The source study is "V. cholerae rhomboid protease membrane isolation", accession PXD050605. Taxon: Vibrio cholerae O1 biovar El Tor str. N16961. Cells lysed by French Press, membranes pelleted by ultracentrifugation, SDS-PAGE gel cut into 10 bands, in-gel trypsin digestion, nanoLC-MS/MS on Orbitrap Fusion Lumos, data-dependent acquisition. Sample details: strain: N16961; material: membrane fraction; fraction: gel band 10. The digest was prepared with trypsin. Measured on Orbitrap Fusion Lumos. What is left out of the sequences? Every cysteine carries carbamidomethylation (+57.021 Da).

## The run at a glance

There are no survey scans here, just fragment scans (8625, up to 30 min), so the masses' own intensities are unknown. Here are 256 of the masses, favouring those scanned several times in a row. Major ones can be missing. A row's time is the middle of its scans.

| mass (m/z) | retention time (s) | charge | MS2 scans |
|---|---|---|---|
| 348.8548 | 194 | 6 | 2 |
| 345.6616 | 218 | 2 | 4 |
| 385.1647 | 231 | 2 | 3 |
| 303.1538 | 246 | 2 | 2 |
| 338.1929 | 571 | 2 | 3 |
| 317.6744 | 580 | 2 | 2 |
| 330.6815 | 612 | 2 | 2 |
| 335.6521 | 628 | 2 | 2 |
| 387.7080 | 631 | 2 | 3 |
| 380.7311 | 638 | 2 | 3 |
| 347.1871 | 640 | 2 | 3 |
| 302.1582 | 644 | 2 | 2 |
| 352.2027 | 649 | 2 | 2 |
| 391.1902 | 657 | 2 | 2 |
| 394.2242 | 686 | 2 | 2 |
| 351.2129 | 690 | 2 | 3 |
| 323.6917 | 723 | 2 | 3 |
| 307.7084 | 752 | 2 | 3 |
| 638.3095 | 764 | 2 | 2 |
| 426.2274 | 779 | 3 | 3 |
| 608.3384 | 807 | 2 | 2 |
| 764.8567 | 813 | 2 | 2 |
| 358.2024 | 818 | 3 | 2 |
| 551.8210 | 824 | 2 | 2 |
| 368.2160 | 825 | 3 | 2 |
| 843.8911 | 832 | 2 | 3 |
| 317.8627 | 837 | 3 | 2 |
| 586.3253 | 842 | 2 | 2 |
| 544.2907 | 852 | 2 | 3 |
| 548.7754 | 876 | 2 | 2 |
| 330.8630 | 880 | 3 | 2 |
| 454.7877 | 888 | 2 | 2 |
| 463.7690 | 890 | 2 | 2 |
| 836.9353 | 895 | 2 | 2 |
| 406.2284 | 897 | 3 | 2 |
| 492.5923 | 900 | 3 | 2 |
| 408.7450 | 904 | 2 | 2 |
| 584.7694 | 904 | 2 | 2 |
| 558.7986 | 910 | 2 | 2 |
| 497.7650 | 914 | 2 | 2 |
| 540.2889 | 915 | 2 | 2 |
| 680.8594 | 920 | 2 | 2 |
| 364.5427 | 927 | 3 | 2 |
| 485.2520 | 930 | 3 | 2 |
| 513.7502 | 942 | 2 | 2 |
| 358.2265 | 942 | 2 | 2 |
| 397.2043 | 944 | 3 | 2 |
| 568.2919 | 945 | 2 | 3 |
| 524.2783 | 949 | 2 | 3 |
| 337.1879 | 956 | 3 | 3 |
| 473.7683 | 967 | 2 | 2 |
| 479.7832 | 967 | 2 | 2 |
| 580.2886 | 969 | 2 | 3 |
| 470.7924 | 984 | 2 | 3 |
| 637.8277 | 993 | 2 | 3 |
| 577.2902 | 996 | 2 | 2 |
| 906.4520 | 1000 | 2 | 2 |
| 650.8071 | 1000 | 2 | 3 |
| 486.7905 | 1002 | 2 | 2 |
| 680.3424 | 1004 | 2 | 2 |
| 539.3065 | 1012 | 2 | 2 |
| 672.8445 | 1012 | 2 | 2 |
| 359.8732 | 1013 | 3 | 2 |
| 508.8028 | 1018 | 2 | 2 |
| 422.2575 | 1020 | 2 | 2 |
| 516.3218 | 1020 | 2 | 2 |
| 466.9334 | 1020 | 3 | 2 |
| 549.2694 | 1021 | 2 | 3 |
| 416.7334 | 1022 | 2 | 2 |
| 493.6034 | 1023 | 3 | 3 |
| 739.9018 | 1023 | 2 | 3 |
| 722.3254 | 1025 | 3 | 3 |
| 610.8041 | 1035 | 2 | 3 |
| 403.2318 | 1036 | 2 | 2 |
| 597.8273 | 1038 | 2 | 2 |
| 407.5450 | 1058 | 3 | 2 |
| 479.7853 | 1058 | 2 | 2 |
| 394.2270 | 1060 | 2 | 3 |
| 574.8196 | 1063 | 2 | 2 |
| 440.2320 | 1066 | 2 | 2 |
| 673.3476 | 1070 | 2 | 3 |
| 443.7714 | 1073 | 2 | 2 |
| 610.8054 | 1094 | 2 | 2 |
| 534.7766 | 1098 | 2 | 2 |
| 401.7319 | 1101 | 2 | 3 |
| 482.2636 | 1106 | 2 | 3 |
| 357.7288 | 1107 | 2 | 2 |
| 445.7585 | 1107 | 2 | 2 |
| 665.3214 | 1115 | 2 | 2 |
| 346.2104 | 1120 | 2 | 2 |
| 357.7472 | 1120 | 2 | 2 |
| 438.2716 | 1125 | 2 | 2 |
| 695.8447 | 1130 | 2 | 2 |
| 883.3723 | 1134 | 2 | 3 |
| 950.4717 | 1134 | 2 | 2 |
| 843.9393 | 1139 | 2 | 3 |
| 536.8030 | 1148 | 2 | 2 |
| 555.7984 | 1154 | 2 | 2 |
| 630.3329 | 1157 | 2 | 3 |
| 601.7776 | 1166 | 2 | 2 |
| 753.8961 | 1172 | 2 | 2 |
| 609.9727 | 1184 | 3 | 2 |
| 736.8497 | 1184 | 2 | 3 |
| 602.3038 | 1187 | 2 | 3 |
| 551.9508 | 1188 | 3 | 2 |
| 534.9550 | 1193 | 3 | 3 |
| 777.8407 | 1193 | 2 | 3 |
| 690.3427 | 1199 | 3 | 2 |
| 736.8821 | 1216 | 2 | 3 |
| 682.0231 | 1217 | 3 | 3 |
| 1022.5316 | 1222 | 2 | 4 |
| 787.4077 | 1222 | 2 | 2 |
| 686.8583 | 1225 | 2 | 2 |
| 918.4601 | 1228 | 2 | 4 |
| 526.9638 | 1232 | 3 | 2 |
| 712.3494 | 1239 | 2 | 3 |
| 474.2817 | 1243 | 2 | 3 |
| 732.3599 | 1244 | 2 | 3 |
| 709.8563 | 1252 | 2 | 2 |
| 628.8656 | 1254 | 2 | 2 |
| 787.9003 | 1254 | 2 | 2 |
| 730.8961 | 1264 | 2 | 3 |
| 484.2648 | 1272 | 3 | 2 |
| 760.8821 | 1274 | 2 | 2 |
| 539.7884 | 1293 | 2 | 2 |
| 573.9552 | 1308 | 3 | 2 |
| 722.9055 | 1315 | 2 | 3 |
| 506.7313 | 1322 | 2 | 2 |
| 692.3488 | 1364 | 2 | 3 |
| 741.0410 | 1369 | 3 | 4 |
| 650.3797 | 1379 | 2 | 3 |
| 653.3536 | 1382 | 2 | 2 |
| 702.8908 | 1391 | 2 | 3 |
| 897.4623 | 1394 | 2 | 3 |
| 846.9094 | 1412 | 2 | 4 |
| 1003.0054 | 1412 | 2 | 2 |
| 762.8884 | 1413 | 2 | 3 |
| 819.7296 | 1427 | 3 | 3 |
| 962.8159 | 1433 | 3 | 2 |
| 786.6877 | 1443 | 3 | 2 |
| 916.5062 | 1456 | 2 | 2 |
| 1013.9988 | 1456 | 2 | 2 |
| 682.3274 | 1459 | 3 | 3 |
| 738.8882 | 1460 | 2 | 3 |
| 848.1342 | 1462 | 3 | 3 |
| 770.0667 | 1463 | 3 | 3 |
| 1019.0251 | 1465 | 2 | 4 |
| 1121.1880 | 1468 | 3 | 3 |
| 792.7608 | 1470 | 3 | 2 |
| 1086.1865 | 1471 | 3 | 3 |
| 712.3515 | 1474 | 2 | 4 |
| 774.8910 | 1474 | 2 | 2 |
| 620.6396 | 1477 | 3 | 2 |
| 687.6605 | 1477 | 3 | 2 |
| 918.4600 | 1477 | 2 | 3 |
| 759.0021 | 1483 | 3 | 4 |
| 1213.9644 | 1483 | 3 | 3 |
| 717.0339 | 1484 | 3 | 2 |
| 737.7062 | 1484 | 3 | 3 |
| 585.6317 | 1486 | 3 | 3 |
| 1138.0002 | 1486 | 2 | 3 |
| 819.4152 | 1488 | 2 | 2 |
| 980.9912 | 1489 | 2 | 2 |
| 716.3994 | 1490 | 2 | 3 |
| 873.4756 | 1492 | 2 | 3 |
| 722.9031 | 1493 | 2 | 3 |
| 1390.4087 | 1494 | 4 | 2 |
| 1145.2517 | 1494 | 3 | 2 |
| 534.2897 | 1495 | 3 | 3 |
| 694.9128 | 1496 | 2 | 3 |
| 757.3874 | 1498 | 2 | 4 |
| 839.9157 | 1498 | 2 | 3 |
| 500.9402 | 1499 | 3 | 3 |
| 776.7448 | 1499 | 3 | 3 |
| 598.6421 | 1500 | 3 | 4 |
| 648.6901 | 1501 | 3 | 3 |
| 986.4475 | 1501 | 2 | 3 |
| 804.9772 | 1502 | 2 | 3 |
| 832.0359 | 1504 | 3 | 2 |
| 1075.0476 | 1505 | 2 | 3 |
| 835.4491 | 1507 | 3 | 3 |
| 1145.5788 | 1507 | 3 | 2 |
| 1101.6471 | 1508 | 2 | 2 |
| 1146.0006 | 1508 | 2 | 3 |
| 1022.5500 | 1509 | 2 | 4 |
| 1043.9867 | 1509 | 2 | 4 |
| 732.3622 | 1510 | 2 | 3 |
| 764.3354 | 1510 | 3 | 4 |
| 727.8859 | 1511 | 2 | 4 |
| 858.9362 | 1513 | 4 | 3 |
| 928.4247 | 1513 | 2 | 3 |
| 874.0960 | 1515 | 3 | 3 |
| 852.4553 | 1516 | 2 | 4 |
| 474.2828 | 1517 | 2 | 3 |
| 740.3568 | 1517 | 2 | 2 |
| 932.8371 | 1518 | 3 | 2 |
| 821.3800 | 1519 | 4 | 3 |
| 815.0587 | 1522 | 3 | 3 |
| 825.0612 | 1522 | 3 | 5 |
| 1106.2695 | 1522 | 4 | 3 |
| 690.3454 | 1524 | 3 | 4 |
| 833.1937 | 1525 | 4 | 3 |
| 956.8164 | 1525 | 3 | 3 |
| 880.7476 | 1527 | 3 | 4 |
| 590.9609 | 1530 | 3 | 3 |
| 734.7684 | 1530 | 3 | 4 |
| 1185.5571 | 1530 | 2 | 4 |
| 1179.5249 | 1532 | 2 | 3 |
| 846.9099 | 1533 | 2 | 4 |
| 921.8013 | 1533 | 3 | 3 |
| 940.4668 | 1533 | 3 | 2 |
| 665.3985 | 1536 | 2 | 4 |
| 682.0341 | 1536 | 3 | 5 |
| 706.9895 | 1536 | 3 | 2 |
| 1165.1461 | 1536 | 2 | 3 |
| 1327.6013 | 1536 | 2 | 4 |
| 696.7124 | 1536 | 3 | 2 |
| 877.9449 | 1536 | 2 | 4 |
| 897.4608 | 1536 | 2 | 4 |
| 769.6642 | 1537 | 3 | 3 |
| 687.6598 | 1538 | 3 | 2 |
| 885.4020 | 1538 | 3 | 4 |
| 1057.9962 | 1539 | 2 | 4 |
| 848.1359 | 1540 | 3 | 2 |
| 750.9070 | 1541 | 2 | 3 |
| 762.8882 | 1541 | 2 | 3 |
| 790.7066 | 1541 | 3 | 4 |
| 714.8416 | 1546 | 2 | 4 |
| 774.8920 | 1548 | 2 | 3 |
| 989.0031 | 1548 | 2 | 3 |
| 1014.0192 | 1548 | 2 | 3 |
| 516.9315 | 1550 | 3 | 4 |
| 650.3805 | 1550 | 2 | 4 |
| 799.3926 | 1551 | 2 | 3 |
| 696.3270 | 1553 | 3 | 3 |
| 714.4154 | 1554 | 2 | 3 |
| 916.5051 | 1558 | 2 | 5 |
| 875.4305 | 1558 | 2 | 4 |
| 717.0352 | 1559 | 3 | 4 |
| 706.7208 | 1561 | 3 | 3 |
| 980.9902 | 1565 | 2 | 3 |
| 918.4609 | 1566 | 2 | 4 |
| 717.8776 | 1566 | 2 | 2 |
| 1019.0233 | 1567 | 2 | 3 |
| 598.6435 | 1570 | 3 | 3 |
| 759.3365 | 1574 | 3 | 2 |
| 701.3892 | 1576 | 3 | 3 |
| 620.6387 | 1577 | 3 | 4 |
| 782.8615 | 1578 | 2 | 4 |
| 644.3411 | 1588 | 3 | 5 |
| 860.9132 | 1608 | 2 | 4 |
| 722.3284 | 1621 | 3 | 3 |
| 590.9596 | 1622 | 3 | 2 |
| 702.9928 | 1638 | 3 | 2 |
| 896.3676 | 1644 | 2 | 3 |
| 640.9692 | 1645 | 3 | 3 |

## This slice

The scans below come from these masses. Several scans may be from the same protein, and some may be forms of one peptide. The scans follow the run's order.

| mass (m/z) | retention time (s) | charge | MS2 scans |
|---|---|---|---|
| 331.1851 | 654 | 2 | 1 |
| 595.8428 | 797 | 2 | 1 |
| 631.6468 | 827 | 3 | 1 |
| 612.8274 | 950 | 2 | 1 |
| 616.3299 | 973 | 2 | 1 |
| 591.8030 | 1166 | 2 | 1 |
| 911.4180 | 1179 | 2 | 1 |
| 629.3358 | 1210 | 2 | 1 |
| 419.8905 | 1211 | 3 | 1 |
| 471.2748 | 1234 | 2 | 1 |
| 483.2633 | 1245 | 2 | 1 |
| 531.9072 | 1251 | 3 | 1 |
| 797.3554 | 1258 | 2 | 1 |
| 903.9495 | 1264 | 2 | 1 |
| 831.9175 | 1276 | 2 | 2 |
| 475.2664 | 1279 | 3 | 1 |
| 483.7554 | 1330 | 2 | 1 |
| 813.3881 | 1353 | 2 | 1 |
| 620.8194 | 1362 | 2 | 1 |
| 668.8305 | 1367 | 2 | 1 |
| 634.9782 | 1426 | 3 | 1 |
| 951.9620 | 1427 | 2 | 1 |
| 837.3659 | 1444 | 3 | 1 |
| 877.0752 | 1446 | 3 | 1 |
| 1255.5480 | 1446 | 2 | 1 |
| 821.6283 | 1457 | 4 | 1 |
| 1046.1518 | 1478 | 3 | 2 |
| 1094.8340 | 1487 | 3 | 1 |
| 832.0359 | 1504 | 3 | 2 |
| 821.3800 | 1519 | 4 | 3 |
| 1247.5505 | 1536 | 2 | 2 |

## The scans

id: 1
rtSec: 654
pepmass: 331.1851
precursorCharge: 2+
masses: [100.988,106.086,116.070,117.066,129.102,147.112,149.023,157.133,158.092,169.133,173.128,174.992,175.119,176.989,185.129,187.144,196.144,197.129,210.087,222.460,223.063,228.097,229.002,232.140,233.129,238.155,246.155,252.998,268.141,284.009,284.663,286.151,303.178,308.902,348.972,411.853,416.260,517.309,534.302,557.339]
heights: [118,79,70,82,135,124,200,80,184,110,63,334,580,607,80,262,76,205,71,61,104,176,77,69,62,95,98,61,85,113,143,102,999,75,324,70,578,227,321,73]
Sequences that fit:
1) GSTLGAR (confidence 0.99)
Assigned peaks:
y_1 175.119
y_2 246.155
y_3 303.178
y_4 416.260
y_5 517.309
y_1-NH3 158.092
y_3-NH3 286.151
b_3-H2O 228.097
a_2 117.066

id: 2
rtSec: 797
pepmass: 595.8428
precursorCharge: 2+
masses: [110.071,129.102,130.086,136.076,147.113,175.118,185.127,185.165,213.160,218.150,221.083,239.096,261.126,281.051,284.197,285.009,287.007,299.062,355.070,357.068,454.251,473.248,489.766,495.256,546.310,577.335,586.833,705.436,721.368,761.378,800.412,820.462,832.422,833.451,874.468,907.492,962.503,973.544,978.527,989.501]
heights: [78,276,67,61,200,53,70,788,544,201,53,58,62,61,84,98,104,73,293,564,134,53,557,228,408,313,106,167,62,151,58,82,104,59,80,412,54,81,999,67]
Sequences that fit:
1) VLASDKPYVAK (confidence 0.99)
Assigned peaks:
y_1 147.113
y_2 218.150
y_5 577.335
y_6 705.436
y_7 820.462
y_8 907.492
y_8++ 454.251
y_9 978.527
y_9++ 489.766
y_10++ 546.310
b_2 213.160
b_3 284.197
b_8 874.468
b_9 973.544
y_1-H2O 129.102
y_1-NH3 130.086
a_2 185.165
parent-H2O++ 586.833
int LA 185.127
int PY 261.126
imm Y 136.076

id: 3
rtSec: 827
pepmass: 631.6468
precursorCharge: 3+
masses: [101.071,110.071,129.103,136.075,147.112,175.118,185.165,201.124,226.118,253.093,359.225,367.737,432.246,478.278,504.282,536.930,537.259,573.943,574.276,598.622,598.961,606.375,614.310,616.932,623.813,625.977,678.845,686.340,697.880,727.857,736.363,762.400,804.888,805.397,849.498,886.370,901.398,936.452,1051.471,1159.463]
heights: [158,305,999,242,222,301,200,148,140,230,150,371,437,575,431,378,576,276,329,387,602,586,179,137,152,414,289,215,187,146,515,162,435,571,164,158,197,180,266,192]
Sequences that fit:
1) VGQHDAYDSADKKGFVR (confidence 0.99)
Assigned peaks:
y_1 175.118
y_4 478.278
y_5 606.375
y_6++ 367.737
y_7 849.498
y_9++ 504.282
y_12++ 678.845
y_13++ 736.363
y_14++ 804.888
y_14+++ 536.930
y_16+++ 598.622
b_8 886.370
b_11 1159.463
y_6-NH3++ 359.225
y_13-NH3++ 727.857
a_2 129.103
parent-NH3+++ 625.977
int HD 253.093
imm Q 101.071
imm H 110.071
imm Y 136.075
y_16+++ isotope 598.961
y_14++ isotope 805.397

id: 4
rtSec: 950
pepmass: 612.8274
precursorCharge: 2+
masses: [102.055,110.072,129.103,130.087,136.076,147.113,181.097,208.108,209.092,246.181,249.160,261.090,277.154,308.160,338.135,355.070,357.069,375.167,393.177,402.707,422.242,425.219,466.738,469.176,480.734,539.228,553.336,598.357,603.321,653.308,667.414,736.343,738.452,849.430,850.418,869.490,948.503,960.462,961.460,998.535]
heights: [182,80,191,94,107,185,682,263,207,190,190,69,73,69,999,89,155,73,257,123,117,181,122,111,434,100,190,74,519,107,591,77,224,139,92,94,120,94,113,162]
Sequences that fit:
1) YIVSASSEVAAK (confidence 0.90)
Assigned peaks:
y_1 147.113
y_9 849.430
y_9++ 425.219
y_10 948.503
b_2 277.154
y_1-H2O 129.103
y_1-NH3 130.087
a_2 249.160
imm E 102.055
imm Y 136.076

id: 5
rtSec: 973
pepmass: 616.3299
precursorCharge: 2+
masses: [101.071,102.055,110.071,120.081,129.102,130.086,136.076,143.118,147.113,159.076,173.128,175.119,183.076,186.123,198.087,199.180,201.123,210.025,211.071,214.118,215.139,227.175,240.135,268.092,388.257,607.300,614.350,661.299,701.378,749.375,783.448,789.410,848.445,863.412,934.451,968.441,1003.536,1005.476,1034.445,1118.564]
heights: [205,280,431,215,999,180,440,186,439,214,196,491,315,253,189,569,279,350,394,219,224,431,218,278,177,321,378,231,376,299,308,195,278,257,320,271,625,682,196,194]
Sequences that fit: unassigned
Some peaks fit a peptide that may have been co-isolated: KAEQM(ox)GMQNLSPELQK, charge 3, m/z 616.64; its peaks: y_1 147.113, y_3 388.257, y_5 614.350, b_6 661.299, y_6 701.378, b_9 1034.445

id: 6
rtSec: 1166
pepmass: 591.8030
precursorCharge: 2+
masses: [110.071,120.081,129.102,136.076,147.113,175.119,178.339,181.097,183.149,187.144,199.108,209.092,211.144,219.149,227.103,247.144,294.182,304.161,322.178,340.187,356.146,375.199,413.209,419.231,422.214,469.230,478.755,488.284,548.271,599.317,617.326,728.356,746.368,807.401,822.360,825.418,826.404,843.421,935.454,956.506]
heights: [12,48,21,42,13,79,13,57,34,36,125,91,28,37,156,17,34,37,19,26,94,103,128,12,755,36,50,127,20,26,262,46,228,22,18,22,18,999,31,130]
Sequences that fit:
1) EPLPEELAER (confidence 0.99)
Assigned peaks:
y_1 175.119
y_2 304.161
y_3 375.199
y_4 488.284
y_5 617.326
y_6 746.368
y_7 843.421
y_7++ 422.214
y_8 956.506
y_8++ 478.755
b_2 227.103
b_3 340.187
y_5-H2O 599.317
y_6-H2O 728.356
y_7-H2O 825.418
y_7-H2O++ 413.209
b_2-H2O 209.092
b_3-H2O 322.178
b_4-H2O 419.231
b_5-H2O 548.271
a_2 199.108
int PL-CO 183.149
int PL 211.144
int PEE 356.146
int LPEE 469.230

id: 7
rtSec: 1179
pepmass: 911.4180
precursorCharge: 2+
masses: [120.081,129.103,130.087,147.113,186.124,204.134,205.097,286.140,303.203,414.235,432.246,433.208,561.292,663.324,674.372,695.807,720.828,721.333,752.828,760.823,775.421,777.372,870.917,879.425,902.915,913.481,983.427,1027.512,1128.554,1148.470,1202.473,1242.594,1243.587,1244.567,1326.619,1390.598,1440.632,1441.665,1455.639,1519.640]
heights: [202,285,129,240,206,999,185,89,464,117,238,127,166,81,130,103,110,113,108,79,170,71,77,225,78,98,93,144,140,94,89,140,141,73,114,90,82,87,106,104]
Sequences that fit:
1) FGIDM(ox)NTDHTLEEVGK (confidence 0.99)
Assigned peaks:
y_1 147.113
y_2 204.134
y_3 303.203
y_4 432.246
y_5 561.292
y_6 674.372
y_7 775.421
y_9 1027.512
y_10 1128.554
y_11 1242.594
y_13++ 752.828
b_2 205.097
b_4 433.208
b_10 1148.470
b_12 1390.598
b_12++ 695.807
b_13 1519.640
y_1-H2O 129.103
y_1-NH3 130.087
y_2-H2O 186.124
y_4-H2O 414.235
b_9-CH4SO 983.427
b_13-CH4SO 1455.639
parent-CH4SO++ 879.425
parent-NH3++ 902.915
int GID 286.140
imm F 120.081
y_11 isotope 1243.587

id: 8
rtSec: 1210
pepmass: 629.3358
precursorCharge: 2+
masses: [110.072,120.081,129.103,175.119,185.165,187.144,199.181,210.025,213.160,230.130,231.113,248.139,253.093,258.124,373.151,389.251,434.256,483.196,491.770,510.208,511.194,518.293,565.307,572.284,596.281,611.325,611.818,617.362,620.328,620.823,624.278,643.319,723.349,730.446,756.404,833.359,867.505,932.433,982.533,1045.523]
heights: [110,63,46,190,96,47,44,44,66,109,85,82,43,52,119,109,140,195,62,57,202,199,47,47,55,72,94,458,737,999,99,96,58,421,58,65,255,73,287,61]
Sequences that fit:
1) QFDHLVETLR (confidence 0.99)
Assigned peaks:
y_1 175.119
y_3 389.251
y_4 518.293
y_5 617.362
y_6 730.446
y_7 867.505
y_7++ 434.256
y_8 982.533
y_8++ 491.770
y_9++ 565.307
b_2-H2O 258.124
b_3-H2O 373.151
b_4-H2O 510.208
b_4-NH3 511.194
b_5-NH3 624.278
b_6-NH3 723.349
a_2 248.139
parent-H2O++ 620.328
parent-NH3++ 620.823
int LV-CO 185.165
int LV 213.160
int DH 253.093
imm H 110.072
imm F 120.081

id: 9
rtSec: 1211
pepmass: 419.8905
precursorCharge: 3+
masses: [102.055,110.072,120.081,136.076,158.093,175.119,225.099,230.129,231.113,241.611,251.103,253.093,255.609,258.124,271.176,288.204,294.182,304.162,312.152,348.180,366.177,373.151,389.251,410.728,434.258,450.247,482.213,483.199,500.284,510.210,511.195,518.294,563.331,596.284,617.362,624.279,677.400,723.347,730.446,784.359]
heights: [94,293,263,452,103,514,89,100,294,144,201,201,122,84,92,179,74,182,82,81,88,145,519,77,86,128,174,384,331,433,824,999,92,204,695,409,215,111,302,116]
The same neutral mass as scan 8, in a different charge state and at about the same time. Recurring here: that scan's y_1, y_3, y_4, y_5, y_6 and y_7++.
Sequences that fit:
1) QFDHLVETLR (confidence 0.99)
Assigned peaks:
y_1 175.119
y_2 288.204
y_3 389.251
y_4 518.294
y_5 617.362
y_6 730.446
y_7++ 434.258
y_1-NH3 158.093
y_2-NH3 271.176
y_4-H2O 500.284
b_2-H2O 258.124
b_3-H2O 373.151
b_4-H2O 510.210
b_4-NH3 511.195
b_4-H2O++ 255.609
b_5-NH3 624.279
b_5-H2O++ 312.152
b_6-NH3 723.347
int DH-CO 225.099
int DH 253.093
int DHL 366.177
imm E 102.055
imm H 110.072
imm F 120.081

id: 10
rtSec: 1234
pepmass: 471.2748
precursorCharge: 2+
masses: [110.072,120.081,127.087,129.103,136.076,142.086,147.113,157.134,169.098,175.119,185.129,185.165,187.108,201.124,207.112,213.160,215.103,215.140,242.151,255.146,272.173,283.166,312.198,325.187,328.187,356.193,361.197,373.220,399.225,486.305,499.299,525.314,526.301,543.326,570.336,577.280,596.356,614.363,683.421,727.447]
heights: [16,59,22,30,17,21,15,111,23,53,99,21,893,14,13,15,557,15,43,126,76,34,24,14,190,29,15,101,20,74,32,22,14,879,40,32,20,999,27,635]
Sequences that fit:
1) DVLAGLTPR (confidence 0.99)
Assigned peaks:
y_1 175.119
y_2 272.173
y_3 373.220
y_4 486.305
y_5 543.326
y_6 614.363
y_7 727.447
b_2 215.103
b_3 328.187
b_4 399.225
y_2-NH3 255.146
y_3-NH3 356.193
y_5-H2O 525.314
y_5-NH3 526.301
y_6-H2O 596.356
a_2 187.108
int LA-CO 157.134
int LA 185.129
int VL-CO 185.165
int VL 213.160
int LT 215.140
int LAG 242.151

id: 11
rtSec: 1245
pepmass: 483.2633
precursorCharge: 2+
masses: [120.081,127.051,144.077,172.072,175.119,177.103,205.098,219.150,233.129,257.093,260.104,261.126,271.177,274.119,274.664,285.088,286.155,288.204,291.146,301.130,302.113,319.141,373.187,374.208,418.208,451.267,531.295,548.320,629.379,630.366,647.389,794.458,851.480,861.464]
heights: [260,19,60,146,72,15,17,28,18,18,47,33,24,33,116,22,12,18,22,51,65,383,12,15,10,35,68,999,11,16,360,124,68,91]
Sequences that fit:
1) NGFVPYIR (confidence 0.99)
Assigned peaks:
y_1 175.119
y_2 288.204
y_3 451.267
y_4 548.320
y_4++ 274.664
y_5 647.389
y_6 794.458
y_7 851.480
b_2 172.072
b_3 319.141
b_4 418.208
y_2-NH3 271.177
y_4-NH3 531.295
y_5-NH3 630.366
b_3-H2O 301.130
b_3-NH3 302.113
a_2 144.077
a_3 291.146
int GF-CO 177.103
int GF 205.098
int PY-CO 233.129
int PY 261.126
int PYI 374.208
imm F 120.081

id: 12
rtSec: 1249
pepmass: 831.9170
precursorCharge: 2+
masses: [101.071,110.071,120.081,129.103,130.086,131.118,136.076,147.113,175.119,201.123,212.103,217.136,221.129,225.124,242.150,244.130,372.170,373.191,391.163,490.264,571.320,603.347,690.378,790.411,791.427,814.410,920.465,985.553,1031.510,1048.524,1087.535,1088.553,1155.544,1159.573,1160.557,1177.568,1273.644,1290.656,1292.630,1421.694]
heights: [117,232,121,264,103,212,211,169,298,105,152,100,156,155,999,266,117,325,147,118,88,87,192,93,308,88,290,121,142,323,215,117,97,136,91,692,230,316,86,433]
Sequences that fit:
1) LQMIEQETSLSVER (confidence 0.90)
Assigned peaks:
y_1 175.119
y_4 490.264
y_5 603.347
y_6 690.378
y_7 791.427
y_8 920.465
y_9 1048.524
y_10 1177.568
y_11 1290.656
y_12 1421.694
b_2 242.150
b_3 373.191
y_9-NH3 1031.510
b_2-NH3 225.124
int SL 201.123
imm Q 101.071

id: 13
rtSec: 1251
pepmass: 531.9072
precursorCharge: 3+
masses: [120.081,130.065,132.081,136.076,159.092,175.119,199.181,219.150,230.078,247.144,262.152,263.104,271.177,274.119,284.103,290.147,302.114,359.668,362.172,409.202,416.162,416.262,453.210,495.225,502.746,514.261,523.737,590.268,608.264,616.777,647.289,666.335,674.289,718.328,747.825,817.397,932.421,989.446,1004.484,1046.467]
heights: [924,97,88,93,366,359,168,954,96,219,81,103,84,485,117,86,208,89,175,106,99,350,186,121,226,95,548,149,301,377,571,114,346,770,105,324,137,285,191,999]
Sequences that fit:
1) VFDWGGDVAGHYDR (confidence 0.99)
Assigned peaks:
y_1 175.119
y_2 290.147
y_3 453.210
y_4 590.268
y_5 647.289
y_6 718.328
y_6++ 359.668
y_7 817.397
y_7++ 409.202
y_8 932.421
y_9 989.446
y_9++ 495.225
y_10 1046.467
y_10++ 523.737
y_11++ 616.777
y_12++ 674.289
y_13++ 747.825
b_2 247.144
b_3 362.172
y_11-NH3++ 608.264
a_2 219.150
int GGD 230.078
int FD 263.104
int DW-CO 274.119
int DW 302.114
imm F 120.081
imm Y 136.076
imm W 159.092

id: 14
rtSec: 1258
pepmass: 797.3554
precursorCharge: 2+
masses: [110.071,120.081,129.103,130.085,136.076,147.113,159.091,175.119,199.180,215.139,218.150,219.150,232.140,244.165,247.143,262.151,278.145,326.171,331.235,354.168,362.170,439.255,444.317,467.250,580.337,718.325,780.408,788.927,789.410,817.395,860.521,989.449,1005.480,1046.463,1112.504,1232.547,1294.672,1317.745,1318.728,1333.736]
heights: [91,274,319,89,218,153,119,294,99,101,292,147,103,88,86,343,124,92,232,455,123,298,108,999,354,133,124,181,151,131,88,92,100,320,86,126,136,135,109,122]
The same neutral mass as scan 13, at another charge and at about the same time. Shared peaks include scan 13's b_2, b_3, y_1, y_6, y_7, y_9 and y_10.
Sequences that fit:
1) VFDWGGDVAGHYDR (confidence 0.99)
Assigned peaks:
y_1 175.119
y_6 718.325
y_7 817.395
y_9 989.449
y_10 1046.463
y_11 1232.547
b_2 247.143
b_3 362.170
a_2 219.150
imm H 110.071
imm F 120.081
imm Y 136.076
imm W 159.091

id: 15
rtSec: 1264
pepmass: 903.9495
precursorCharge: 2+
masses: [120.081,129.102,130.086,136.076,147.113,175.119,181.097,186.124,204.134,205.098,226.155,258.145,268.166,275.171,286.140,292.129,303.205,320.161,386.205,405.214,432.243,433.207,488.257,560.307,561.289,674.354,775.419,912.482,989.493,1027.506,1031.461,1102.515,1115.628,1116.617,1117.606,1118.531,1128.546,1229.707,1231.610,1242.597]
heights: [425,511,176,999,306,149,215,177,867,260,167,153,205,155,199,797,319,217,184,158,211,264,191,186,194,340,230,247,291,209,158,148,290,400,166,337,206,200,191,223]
Sequences that fit:
1) VGYAANLESEVNGVEQK (confidence 0.99)
Assigned peaks:
y_1 147.113
y_2 275.171
y_5 560.307
y_6 674.354
y_9 989.493
y_10 1118.531
y_11 1231.610
b_3 320.161
y_1-NH3 130.086
y_2-NH3 258.145
y_3-H2O 386.205
a_2 129.102
int GVE 286.140
int GYA 292.129
imm Y 136.076

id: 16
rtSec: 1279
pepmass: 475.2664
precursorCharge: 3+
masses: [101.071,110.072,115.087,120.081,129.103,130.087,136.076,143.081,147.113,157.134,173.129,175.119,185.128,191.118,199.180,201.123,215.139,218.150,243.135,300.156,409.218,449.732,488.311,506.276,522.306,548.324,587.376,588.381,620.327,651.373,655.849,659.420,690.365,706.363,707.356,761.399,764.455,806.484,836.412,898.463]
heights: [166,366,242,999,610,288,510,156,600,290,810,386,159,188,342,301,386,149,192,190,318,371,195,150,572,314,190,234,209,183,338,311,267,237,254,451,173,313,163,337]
Sequences that fit:
1) IADILHAACQLAK (confidence 0.90)
Assigned peaks:
y_1 147.113
y_2 218.150
y_6 690.365
y_7 761.399
y_8 898.463
y_8++ 449.732
y_9++ 506.276
y_11++ 620.327
y_12++ 655.849
b_2 185.128
b_3 300.156
y_1-H2O 129.103
y_1-NH3 130.087
y_2-NH3 201.123
a_2 157.134
imm Q 101.071
imm H 110.072

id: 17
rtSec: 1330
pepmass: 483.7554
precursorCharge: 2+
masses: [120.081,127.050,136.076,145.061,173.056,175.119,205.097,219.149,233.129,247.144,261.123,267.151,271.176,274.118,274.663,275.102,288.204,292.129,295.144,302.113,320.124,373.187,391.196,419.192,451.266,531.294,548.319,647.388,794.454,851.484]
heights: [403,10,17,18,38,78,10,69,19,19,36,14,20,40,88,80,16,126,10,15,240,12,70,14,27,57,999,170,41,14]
Against scan 11, the neutral mass is about 0.98 Da heavier. Recurring here: that scan's y_1, y_2, y_3, y_4, y_4++, y_5, y_6 and y_7. Shifted by that mass: that scan's b_2 to 173.056, b_3 to 320.124, b_4 to 419.192.
Sequences that fit:
1) N(deam)GFVPYIR (confidence 0.99)
Assigned peaks:
y_1 175.119
y_2 288.204
y_3 451.266
y_4 548.319
y_4++ 274.663
y_5 647.388
y_6 794.454
y_7 851.484
b_2 173.056
b_3 320.124
b_4 419.192
y_2-NH3 271.176
y_4-NH3 531.294
b_3-H2O 302.113
a_2 145.061
a_3 292.129
a_4 391.196
int GF 205.097
int FV-CO 219.149
int PY-CO 233.129
int FV 247.144
int PY 261.123
imm F 120.081
imm Y 136.076

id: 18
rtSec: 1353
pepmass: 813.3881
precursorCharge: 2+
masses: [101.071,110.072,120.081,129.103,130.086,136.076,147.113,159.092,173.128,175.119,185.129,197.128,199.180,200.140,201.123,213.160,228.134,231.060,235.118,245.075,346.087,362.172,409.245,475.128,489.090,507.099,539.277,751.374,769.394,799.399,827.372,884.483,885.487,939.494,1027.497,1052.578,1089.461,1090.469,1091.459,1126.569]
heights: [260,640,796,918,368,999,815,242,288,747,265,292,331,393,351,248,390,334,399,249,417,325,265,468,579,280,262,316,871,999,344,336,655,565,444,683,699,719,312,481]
Sequences that fit:
1) DDDEVLSAQLMYVK (confidence 0.99)
Assigned peaks:
y_1 147.113
y_3 409.245
y_8 939.494
y_9 1052.578
b_2 231.060
b_3 346.087
b_4 475.128
y_1-H2O 129.103
y_1-NH3 130.086
imm Q 101.071
imm Y 136.076

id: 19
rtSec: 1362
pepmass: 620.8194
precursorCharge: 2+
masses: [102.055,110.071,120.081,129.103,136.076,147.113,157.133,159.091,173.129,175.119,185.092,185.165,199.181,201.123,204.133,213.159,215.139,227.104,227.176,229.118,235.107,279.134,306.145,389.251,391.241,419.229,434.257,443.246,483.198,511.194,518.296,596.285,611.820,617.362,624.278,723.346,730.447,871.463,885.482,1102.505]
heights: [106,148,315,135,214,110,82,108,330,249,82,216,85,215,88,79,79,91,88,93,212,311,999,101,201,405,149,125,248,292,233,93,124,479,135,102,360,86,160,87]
Relative to scan 9, this peptide measures about 17.03 Da lighter. Shared peaks include that scan's y_1, y_3, y_4, y_5, y_6 and y_7++.
Sequences that fit:
1) (pyro)-QFDHLVETLR (confidence 0.99)
Assigned peaks:
y_1 175.119
y_3 389.251
y_4 518.296
y_5 617.362
y_6 730.447
y_7++ 434.257
b_4 511.194
b_5 624.278
b_6 723.346
a_4 483.198
a_5 596.285
parent-H2O++ 611.820
imm E 102.055
imm H 110.071
imm F 120.081

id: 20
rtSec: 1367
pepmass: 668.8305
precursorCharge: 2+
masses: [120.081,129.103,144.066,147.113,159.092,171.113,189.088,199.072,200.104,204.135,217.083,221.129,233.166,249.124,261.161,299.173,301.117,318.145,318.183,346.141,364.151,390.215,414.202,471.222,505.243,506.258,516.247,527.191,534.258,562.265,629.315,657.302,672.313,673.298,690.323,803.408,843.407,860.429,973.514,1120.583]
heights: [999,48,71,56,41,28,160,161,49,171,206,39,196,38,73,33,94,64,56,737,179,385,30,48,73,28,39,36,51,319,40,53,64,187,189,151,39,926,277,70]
Sequences that fit:
1) DTFLGLQGDWGK (confidence 0.70)
2) DTFIGLQGDWGK (confidence 0.25)
Leucine and isoleucine cannot be told apart here.
Assigned peaks, taking the likeliest candidate:
y_1 147.113
y_2 204.135
y_3 390.215
y_4 505.243
y_5 562.265
y_6 690.323
y_7 803.408
y_8 860.429
y_9 973.514
y_10 1120.583
b_2 217.083
b_3 364.151
b_5 534.258
y_1-H2O 129.103
y_6-H2O 672.313
y_6-NH3 673.298
y_8-NH3 843.407
b_2-H2O 199.072
b_3-H2O 346.141
b_5-H2O 516.247
a_2 189.088
int LG 171.113
int TF-CO 221.129
int FL-CO 233.166
int TF 249.124
int FL 261.161
int GLQ 299.173
int QGD 301.117
int FLG 318.183
int LQGD 414.202
imm F 120.081
imm W 159.092

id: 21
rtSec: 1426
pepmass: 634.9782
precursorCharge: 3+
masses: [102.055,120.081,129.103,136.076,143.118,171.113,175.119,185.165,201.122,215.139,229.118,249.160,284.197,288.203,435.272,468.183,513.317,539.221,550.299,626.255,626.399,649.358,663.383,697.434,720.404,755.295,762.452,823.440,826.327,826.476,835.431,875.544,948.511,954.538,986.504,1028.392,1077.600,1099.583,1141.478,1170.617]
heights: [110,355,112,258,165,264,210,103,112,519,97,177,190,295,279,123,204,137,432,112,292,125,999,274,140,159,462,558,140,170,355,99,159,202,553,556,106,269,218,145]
Sequences that fit:
1) DSHQASEASDLVLDIFR (confidence 0.99)
Assigned peaks:
y_1 175.119
y_3 435.272
y_4 550.299
y_5 663.383
y_6 762.452
y_9 1077.600
b_4 468.183
b_5 539.221
b_6 626.255
b_7 755.295
b_8 826.327
b_10 1028.392
b_11 1141.478
int DL-CO 201.122
int DL 229.118
imm E 102.055
imm F 120.081

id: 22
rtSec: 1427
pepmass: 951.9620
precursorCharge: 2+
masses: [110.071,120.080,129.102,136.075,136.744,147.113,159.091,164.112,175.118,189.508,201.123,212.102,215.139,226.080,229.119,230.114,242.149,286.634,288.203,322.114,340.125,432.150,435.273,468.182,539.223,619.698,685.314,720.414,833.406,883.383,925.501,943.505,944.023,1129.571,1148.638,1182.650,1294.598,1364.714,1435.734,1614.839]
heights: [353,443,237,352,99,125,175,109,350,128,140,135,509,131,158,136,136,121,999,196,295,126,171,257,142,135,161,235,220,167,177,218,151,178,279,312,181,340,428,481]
Same neutral mass as scan 21, at another charge and at about the same time. Recurring here: scan 21's b_4, b_5, y_1 and y_3.
Sequences that fit:
1) DSHQASEASDLVLDIFR (confidence 0.90)
Assigned peaks:
y_1 175.118
y_3 435.273
y_10 1148.638
y_12 1364.714
y_13 1435.734
b_3 340.125
b_4 468.182
b_5 539.223
b_3-H2O 322.114
imm H 110.071
imm F 120.080

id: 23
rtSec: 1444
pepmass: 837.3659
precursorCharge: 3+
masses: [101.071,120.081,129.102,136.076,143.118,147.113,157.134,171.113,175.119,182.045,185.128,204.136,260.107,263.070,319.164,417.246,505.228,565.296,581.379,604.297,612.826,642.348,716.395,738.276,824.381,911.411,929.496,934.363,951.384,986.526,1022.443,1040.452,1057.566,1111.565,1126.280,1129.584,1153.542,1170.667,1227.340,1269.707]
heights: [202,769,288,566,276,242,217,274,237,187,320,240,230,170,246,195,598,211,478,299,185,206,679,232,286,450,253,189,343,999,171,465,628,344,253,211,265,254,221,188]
Sequences that fit:
1) DM(ox)FDNVNVFMQIESGYVGEDGK (confidence 0.99)
Assigned peaks:
y_1 147.113
y_2 204.136
y_3 319.164
y_5 505.228
y_6 604.297
y_8 824.381
y_9 911.411
y_10 1040.452
y_11 1153.542
b_2 263.070
b_6 738.276
b_8 951.384
y_1-H2O 129.102
y_10-H2O 1022.443
b_8-NH3 934.363
int MQ 260.107
imm Q 101.071
imm F 120.081
imm Y 136.076

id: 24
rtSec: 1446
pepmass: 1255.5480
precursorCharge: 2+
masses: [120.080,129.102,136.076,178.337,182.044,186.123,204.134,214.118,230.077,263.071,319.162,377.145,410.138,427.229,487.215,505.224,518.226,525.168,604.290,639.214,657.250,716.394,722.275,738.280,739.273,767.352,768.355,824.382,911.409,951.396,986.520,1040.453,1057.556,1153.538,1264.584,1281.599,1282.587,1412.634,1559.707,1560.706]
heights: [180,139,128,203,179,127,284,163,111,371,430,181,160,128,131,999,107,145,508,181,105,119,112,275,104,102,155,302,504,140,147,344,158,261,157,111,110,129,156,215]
Same neutral mass as scan 23, at another charge and at about the same time. The peaks in common include scan 23's y_2, y_3, y_5, y_6, y_8, y_9, y_10 and y_11.
Sequences that fit:
1) DM(ox)FDNVNVFMQIESGYVGEDGK (confidence 0.99)
Assigned peaks:
y_2 204.134
y_3 319.162
y_5 505.224
y_6 604.290
y_7 767.352
y_8 824.382
y_9 911.409
y_10 1040.453
y_11 1153.538
y_12 1281.599
y_13 1412.634
y_14 1559.707
b_2 263.071
b_3 410.138
b_4 525.168
b_5 639.214
b_6 738.280
b_8 951.396
y_1-H2O 129.102
y_2-H2O 186.123
y_5-H2O 487.215
y_12-NH3 1264.584
int NV 214.118
int DN 230.077
int FDN 377.145
int NVNV 427.229
imm F 120.080
imm Y 136.076
y_14 isotope 1560.706

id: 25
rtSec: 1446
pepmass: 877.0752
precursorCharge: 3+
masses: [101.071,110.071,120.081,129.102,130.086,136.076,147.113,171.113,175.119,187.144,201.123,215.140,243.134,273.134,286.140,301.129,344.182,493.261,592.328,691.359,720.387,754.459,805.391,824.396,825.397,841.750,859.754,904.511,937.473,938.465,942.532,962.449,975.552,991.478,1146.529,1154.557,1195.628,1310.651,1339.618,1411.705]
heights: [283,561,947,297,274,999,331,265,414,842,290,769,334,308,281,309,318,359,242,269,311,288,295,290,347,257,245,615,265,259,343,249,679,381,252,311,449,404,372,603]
Sequences that fit:
1) GQEGEQGQYSLIGQYWNGPWGFK (confidence 0.90)
Assigned peaks:
y_1 147.113
y_6 691.359
y_7 805.391
y_8 991.478
y_9 1154.557
y_11 1339.618
y_1-H2O 129.102
y_1-NH3 130.086
imm Q 101.071
imm F 120.081
imm Y 136.076
Likely also present: TLETDGYAAIQVTTGSK, charge 2, m/z 877.94; its peaks: b_2 215.140, b_3 344.182, y_5 493.261, y_6 592.328, y_7 720.387, y_9 904.511, y_10 975.552, y_12 1195.628, y_13 1310.651, y_14 1411.705

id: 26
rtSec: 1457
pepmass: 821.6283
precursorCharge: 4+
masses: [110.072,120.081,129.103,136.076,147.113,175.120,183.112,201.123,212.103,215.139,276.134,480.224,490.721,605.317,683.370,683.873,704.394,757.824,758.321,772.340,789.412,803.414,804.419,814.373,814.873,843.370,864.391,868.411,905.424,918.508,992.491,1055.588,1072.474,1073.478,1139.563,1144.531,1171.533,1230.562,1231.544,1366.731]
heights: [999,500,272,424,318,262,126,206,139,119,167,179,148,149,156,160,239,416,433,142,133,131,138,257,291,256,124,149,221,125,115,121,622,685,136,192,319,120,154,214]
Sequences that fit:
1) SSNHFGAAAHYNAADIVTFHVGYENNSNFK at M+1 (confidence 0.40)
2) SSNHFGAAAHYN(deam)AADIVTFHVGYENNSNFK (confidence 0.40)
Either deamidation, or the instrument picked a heavier isotope.
Assigned peaks, taking the likeliest candidate:
y_1 147.113
y_9 1072.474
y_10 1171.533
b_8 772.340
b_9 843.370
b_10++ 490.721
b_15++ 757.824
b_16++ 814.373
y_1-H2O 129.103
b_18-H2O++ 905.424
int VT-H2O 183.112
int VT 201.123
int FGA 276.134
imm H 110.072
imm F 120.081
imm Y 136.076
b_15++ isotope 758.321
b_16++ isotope 814.873
y_9 isotope 1073.478

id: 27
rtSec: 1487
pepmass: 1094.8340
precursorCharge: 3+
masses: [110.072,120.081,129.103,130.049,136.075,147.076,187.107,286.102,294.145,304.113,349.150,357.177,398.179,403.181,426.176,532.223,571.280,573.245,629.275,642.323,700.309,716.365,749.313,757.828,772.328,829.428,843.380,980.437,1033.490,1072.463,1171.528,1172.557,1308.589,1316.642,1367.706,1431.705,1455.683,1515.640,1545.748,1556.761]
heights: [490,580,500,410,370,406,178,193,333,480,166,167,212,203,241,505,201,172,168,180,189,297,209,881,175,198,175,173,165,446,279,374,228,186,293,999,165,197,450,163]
Sequences that fit:
1) SSNHFGAAAHYNAADIVTFHVGYENNSNFK (confidence 0.90)
Assigned peaks:
y_9 1072.463
y_10 1171.528
y_11 1308.589
y_12 1455.683
b_4 426.176
b_5 573.245
b_8 772.328
b_9 843.380
b_10 980.437
b_12++ 629.275
b_14++ 700.309
b_15++ 757.828
y_1-H2O 129.103
b_15-NH3++ 749.313
a_2 147.076
a_4 398.179
int YNA 349.150
imm H 110.072
imm F 120.081
imm Y 136.075
Likely also present: STDVEINPWVFM(ox)IAGGYKF, charge 2, m/z 1095.53; its peaks: b_3 304.113, b_4 403.181, b_5 532.223, y_6 642.323

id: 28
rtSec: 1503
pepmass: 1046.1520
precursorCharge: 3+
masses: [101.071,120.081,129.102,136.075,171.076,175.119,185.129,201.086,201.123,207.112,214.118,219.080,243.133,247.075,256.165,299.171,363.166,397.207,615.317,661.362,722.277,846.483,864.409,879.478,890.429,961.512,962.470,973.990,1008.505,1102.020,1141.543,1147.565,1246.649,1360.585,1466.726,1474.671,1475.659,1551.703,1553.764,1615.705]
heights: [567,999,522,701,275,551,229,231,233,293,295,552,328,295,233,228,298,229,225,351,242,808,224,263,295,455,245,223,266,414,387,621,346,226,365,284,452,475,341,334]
Sequences that fit:
1) DMFDNVNVFMQIESGYVGEDGKGSTLGAR (confidence 0.90)
Assigned peaks:
y_1 175.119
y_7 661.362
y_9 846.483
y_10 961.512
y_12 1147.565
y_13 1246.649
y_15 1466.726
y_16 1553.764
y_19++ 962.470
b_2 247.075
b_6 722.277
y_13-NH3++ 615.317
a_2 219.080
int NV 214.118
int IE 243.133
imm Q 101.071
imm F 120.081
imm Y 136.075

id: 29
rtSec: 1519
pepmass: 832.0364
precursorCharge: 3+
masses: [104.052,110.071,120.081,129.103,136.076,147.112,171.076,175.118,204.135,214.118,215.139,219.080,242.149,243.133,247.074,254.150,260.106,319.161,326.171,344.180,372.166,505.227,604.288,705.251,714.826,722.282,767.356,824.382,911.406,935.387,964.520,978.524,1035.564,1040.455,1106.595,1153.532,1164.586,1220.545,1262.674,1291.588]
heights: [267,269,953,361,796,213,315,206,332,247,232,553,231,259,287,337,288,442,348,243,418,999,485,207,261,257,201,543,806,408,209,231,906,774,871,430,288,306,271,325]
Relative to scan 23, this peptide measures about 15.99 Da lighter. Shared peaks include scan 23's y_2, y_3, y_5, y_6, y_8, y_9, y_10 and y_11. Moved by the same mass: that scan's b_2 to 247.074, b_6 to 722.282, b_8 to 935.387.
Sequences that fit:
1) DMFDNVNVFMQIESGYVGEDGK (confidence 0.99)
Assigned peaks:
y_1 147.112
y_2 204.135
y_3 319.161
y_5 505.227
y_6 604.288
y_7 767.356
y_8 824.382
y_9 911.406
y_10 1040.455
y_11 1153.532
b_2 247.074
b_6 722.282
b_8 935.387
y_1-H2O 129.103
b_6-NH3 705.251
a_2 219.080
int NV 214.118
int IE-CO 215.139
int QI 242.149
int IE 243.133
int MQ 260.106
imm M 104.052
imm F 120.081
imm Y 136.076

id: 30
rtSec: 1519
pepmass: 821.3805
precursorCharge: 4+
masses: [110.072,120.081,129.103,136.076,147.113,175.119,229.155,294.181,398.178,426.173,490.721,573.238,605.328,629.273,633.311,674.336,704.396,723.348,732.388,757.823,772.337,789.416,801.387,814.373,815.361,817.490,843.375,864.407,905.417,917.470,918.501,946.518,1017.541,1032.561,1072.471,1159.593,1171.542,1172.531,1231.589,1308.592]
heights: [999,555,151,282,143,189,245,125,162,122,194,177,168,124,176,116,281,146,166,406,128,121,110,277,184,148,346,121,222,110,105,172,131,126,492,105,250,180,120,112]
The same neutral mass as scan 27, at another charge. The peaks in common include that scan's b_5, b_8, b_9, b_12++, b_15++, y_9, y_10 and y_11.
Sequences that fit:
1) SSNHFGAAAHYNAADIVTFHVGYENNSNFK (confidence 0.90)
Assigned peaks:
y_1 147.113
y_2 294.181
y_6 723.348
y_9 1072.471
y_10 1171.542
y_11 1308.592
b_4 426.173
b_5 573.238
b_8 772.337
b_9 843.375
b_10++ 490.721
b_12++ 629.273
b_15++ 757.823
b_16++ 814.373
y_1-H2O 129.103
b_18-H2O++ 905.417
a_4 398.178
imm H 110.072
imm F 120.081
imm Y 136.076

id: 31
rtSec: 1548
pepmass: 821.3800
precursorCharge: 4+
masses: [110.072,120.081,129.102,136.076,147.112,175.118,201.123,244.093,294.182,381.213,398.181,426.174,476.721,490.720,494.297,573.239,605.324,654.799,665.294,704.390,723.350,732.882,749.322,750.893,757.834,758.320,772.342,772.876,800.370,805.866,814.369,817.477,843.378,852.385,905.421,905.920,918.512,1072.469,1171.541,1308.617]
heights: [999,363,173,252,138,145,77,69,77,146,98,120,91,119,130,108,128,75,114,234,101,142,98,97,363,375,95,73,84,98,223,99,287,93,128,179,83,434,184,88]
Same precursor as scan 30 and at about the same time. Shared peaks include scan 30's b_15++, b_16++, y_1, y_2, y_6, y_9, y_10 and y_11.
Sequences that fit:
1) SSNHFGAAAHYNAADIVTFHVGYENNSNFK (confidence 0.90)
Assigned peaks:
y_1 147.112
y_2 294.182
y_6 723.350
y_7 852.385
y_9 1072.469
y_10 1171.541
y_11 1308.617
y_11++ 654.799
b_4 426.174
b_5 573.239
b_8 772.342
b_9 843.378
b_10++ 490.720
b_15++ 757.834
b_16++ 814.369
y_1-H2O 129.102
b_15-NH3++ 749.322
b_16-NH3++ 805.866
b_18-H2O++ 905.421
b_18-NH3++ 905.920
a_4 398.181
int VT 201.123
int EN 244.093
imm H 110.072
imm F 120.081
imm Y 136.076

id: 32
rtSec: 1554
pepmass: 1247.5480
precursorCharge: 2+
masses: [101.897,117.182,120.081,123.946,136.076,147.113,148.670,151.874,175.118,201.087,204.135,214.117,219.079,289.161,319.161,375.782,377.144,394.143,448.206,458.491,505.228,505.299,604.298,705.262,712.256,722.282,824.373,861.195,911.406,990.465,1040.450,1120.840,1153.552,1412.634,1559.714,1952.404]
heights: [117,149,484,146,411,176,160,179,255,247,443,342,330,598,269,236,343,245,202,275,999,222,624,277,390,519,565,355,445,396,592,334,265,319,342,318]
The same neutral mass as scan 29, at another charge. The peaks in common include that scan's y_2, y_3, y_5, y_6, y_8, y_9, y_10 and y_11.
Sequences that fit:
1) DMFDNVNVFMQIESGYVGEDGK (confidence 0.99)
Assigned peaks:
y_1 147.113
y_2 204.135
y_3 319.161
y_4 448.206
y_5 505.228
y_6 604.298
y_8 824.373
y_9 911.406
y_10 1040.450
y_11 1153.552
y_13 1412.634
y_14 1559.714
b_3 394.143
b_6 722.282
b_6-NH3 705.262
a_2 219.079
int NV 214.117
int FDN 377.144
imm F 120.081
imm Y 136.076

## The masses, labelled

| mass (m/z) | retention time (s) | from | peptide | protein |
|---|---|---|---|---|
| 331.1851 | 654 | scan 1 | GSTLGAR | Porin, putative (Q9KTD0) |
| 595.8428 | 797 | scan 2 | VLASDKPYVAK | rpoD |
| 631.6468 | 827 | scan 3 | VGQHDAYDSADKKGFVR | Porin, putative (Q9KTD0) |
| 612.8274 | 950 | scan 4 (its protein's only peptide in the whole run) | YIVSASSEVAAK | Copper chaperone PCu(A)C (Q9KNC8) (rests on one peptide) |
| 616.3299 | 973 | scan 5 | not assigned | - |
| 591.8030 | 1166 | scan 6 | EPLPEELAER | rpoD |
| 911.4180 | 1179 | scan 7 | FGIDM(ox)NTDHTLEEVGK | rpoD |
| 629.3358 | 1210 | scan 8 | QFDHLVETLR | rpoD |
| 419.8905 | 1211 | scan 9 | QFDHLVETLR | rpoD |
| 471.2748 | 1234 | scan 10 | DVLAGLTPR | rpoD |
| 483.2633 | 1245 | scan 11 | NGFVPYIR | Porin, putative (Q9KTD0) |
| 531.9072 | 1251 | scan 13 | VFDWGGDVAGHYDR | Porin, putative (Q9KTD0) |
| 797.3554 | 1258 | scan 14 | VFDWGGDVAGHYDR | Porin, putative (Q9KTD0) |
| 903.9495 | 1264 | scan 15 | VGYAANLESEVNGVEQK | Porin, putative (Q9KTD0) |
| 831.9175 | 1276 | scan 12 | LQMIEQETSLSVER | rpoD |
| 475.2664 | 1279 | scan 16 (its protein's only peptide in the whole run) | IADILHAACQLAK | CbbY family protein (Q9KLE8) (rests on one peptide) |
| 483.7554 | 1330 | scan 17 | N(deam)GFVPYIR | Porin, putative (Q9KTD0) |
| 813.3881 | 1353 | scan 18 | DDDEVLSAQLMYVK | Porin, putative (Q9KTD0) |
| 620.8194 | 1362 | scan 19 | (pyro)-QFDHLVETLR | rpoD |
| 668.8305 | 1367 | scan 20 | DTFLGLQGDWGK (I or L uncertain) | Porin, putative (Q9KTD0) |
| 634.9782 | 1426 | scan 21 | DSHQASEASDLVLDIFR | rpoD |
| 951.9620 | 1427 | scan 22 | DSHQASEASDLVLDIFR | rpoD |
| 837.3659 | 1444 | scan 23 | DM(ox)FDNVNVFMQIESGYVGEDGK | Porin, putative (Q9KTD0) |
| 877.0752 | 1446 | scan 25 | GQEGEQGQYSLIGQYWNGPWGFK | Porin, putative (Q9KTD0) |
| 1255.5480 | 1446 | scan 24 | DM(ox)FDNVNVFMQIESGYVGEDGK | Porin, putative (Q9KTD0) |
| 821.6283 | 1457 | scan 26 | SSNHFGAAAHYNAADIVTFHVGYENNSNFK at M+1 (only a guess) | Porin, putative (Q9KTD0), if the peptide is right |
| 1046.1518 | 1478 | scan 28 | DMFDNVNVFMQIESGYVGEDGKGSTLGAR | Porin, putative (Q9KTD0) |
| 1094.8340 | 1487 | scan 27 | SSNHFGAAAHYNAADIVTFHVGYENNSNFK | Porin, putative (Q9KTD0) |
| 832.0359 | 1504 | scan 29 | DMFDNVNVFMQIESGYVGEDGK | Porin, putative (Q9KTD0) |
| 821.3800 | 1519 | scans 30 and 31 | SSNHFGAAAHYNAADIVTFHVGYENNSNFK | Porin, putative (Q9KTD0) |
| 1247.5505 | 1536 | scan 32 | DMFDNVNVFMQIESGYVGEDGK | Porin, putative (Q9KTD0) |

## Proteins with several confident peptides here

- Scans 1, 3, 11, 13, 14, 15, 17, 18, 20, 23, 24, 25, 27, 28, 29, 30, 31 and 32: 11 peptides of Porin, putative (VC_0972, Q9KTD0). These scans cover residues 72-112, 138-151, 181-210 and 264-342 of its 349 residues. Scan 26 may belong here too.
- Scans 2, 6, 7, 8, 9, 10, 12, 19, 21 and 22: 7 peptides of RNA polymerase sigma factor RpoD (rpoD, Q9KUK1). These scans cover residues 253-269, 277-286, 331-341, 356-369, 489-498, 558-566 and 575-590 of its 625 residues.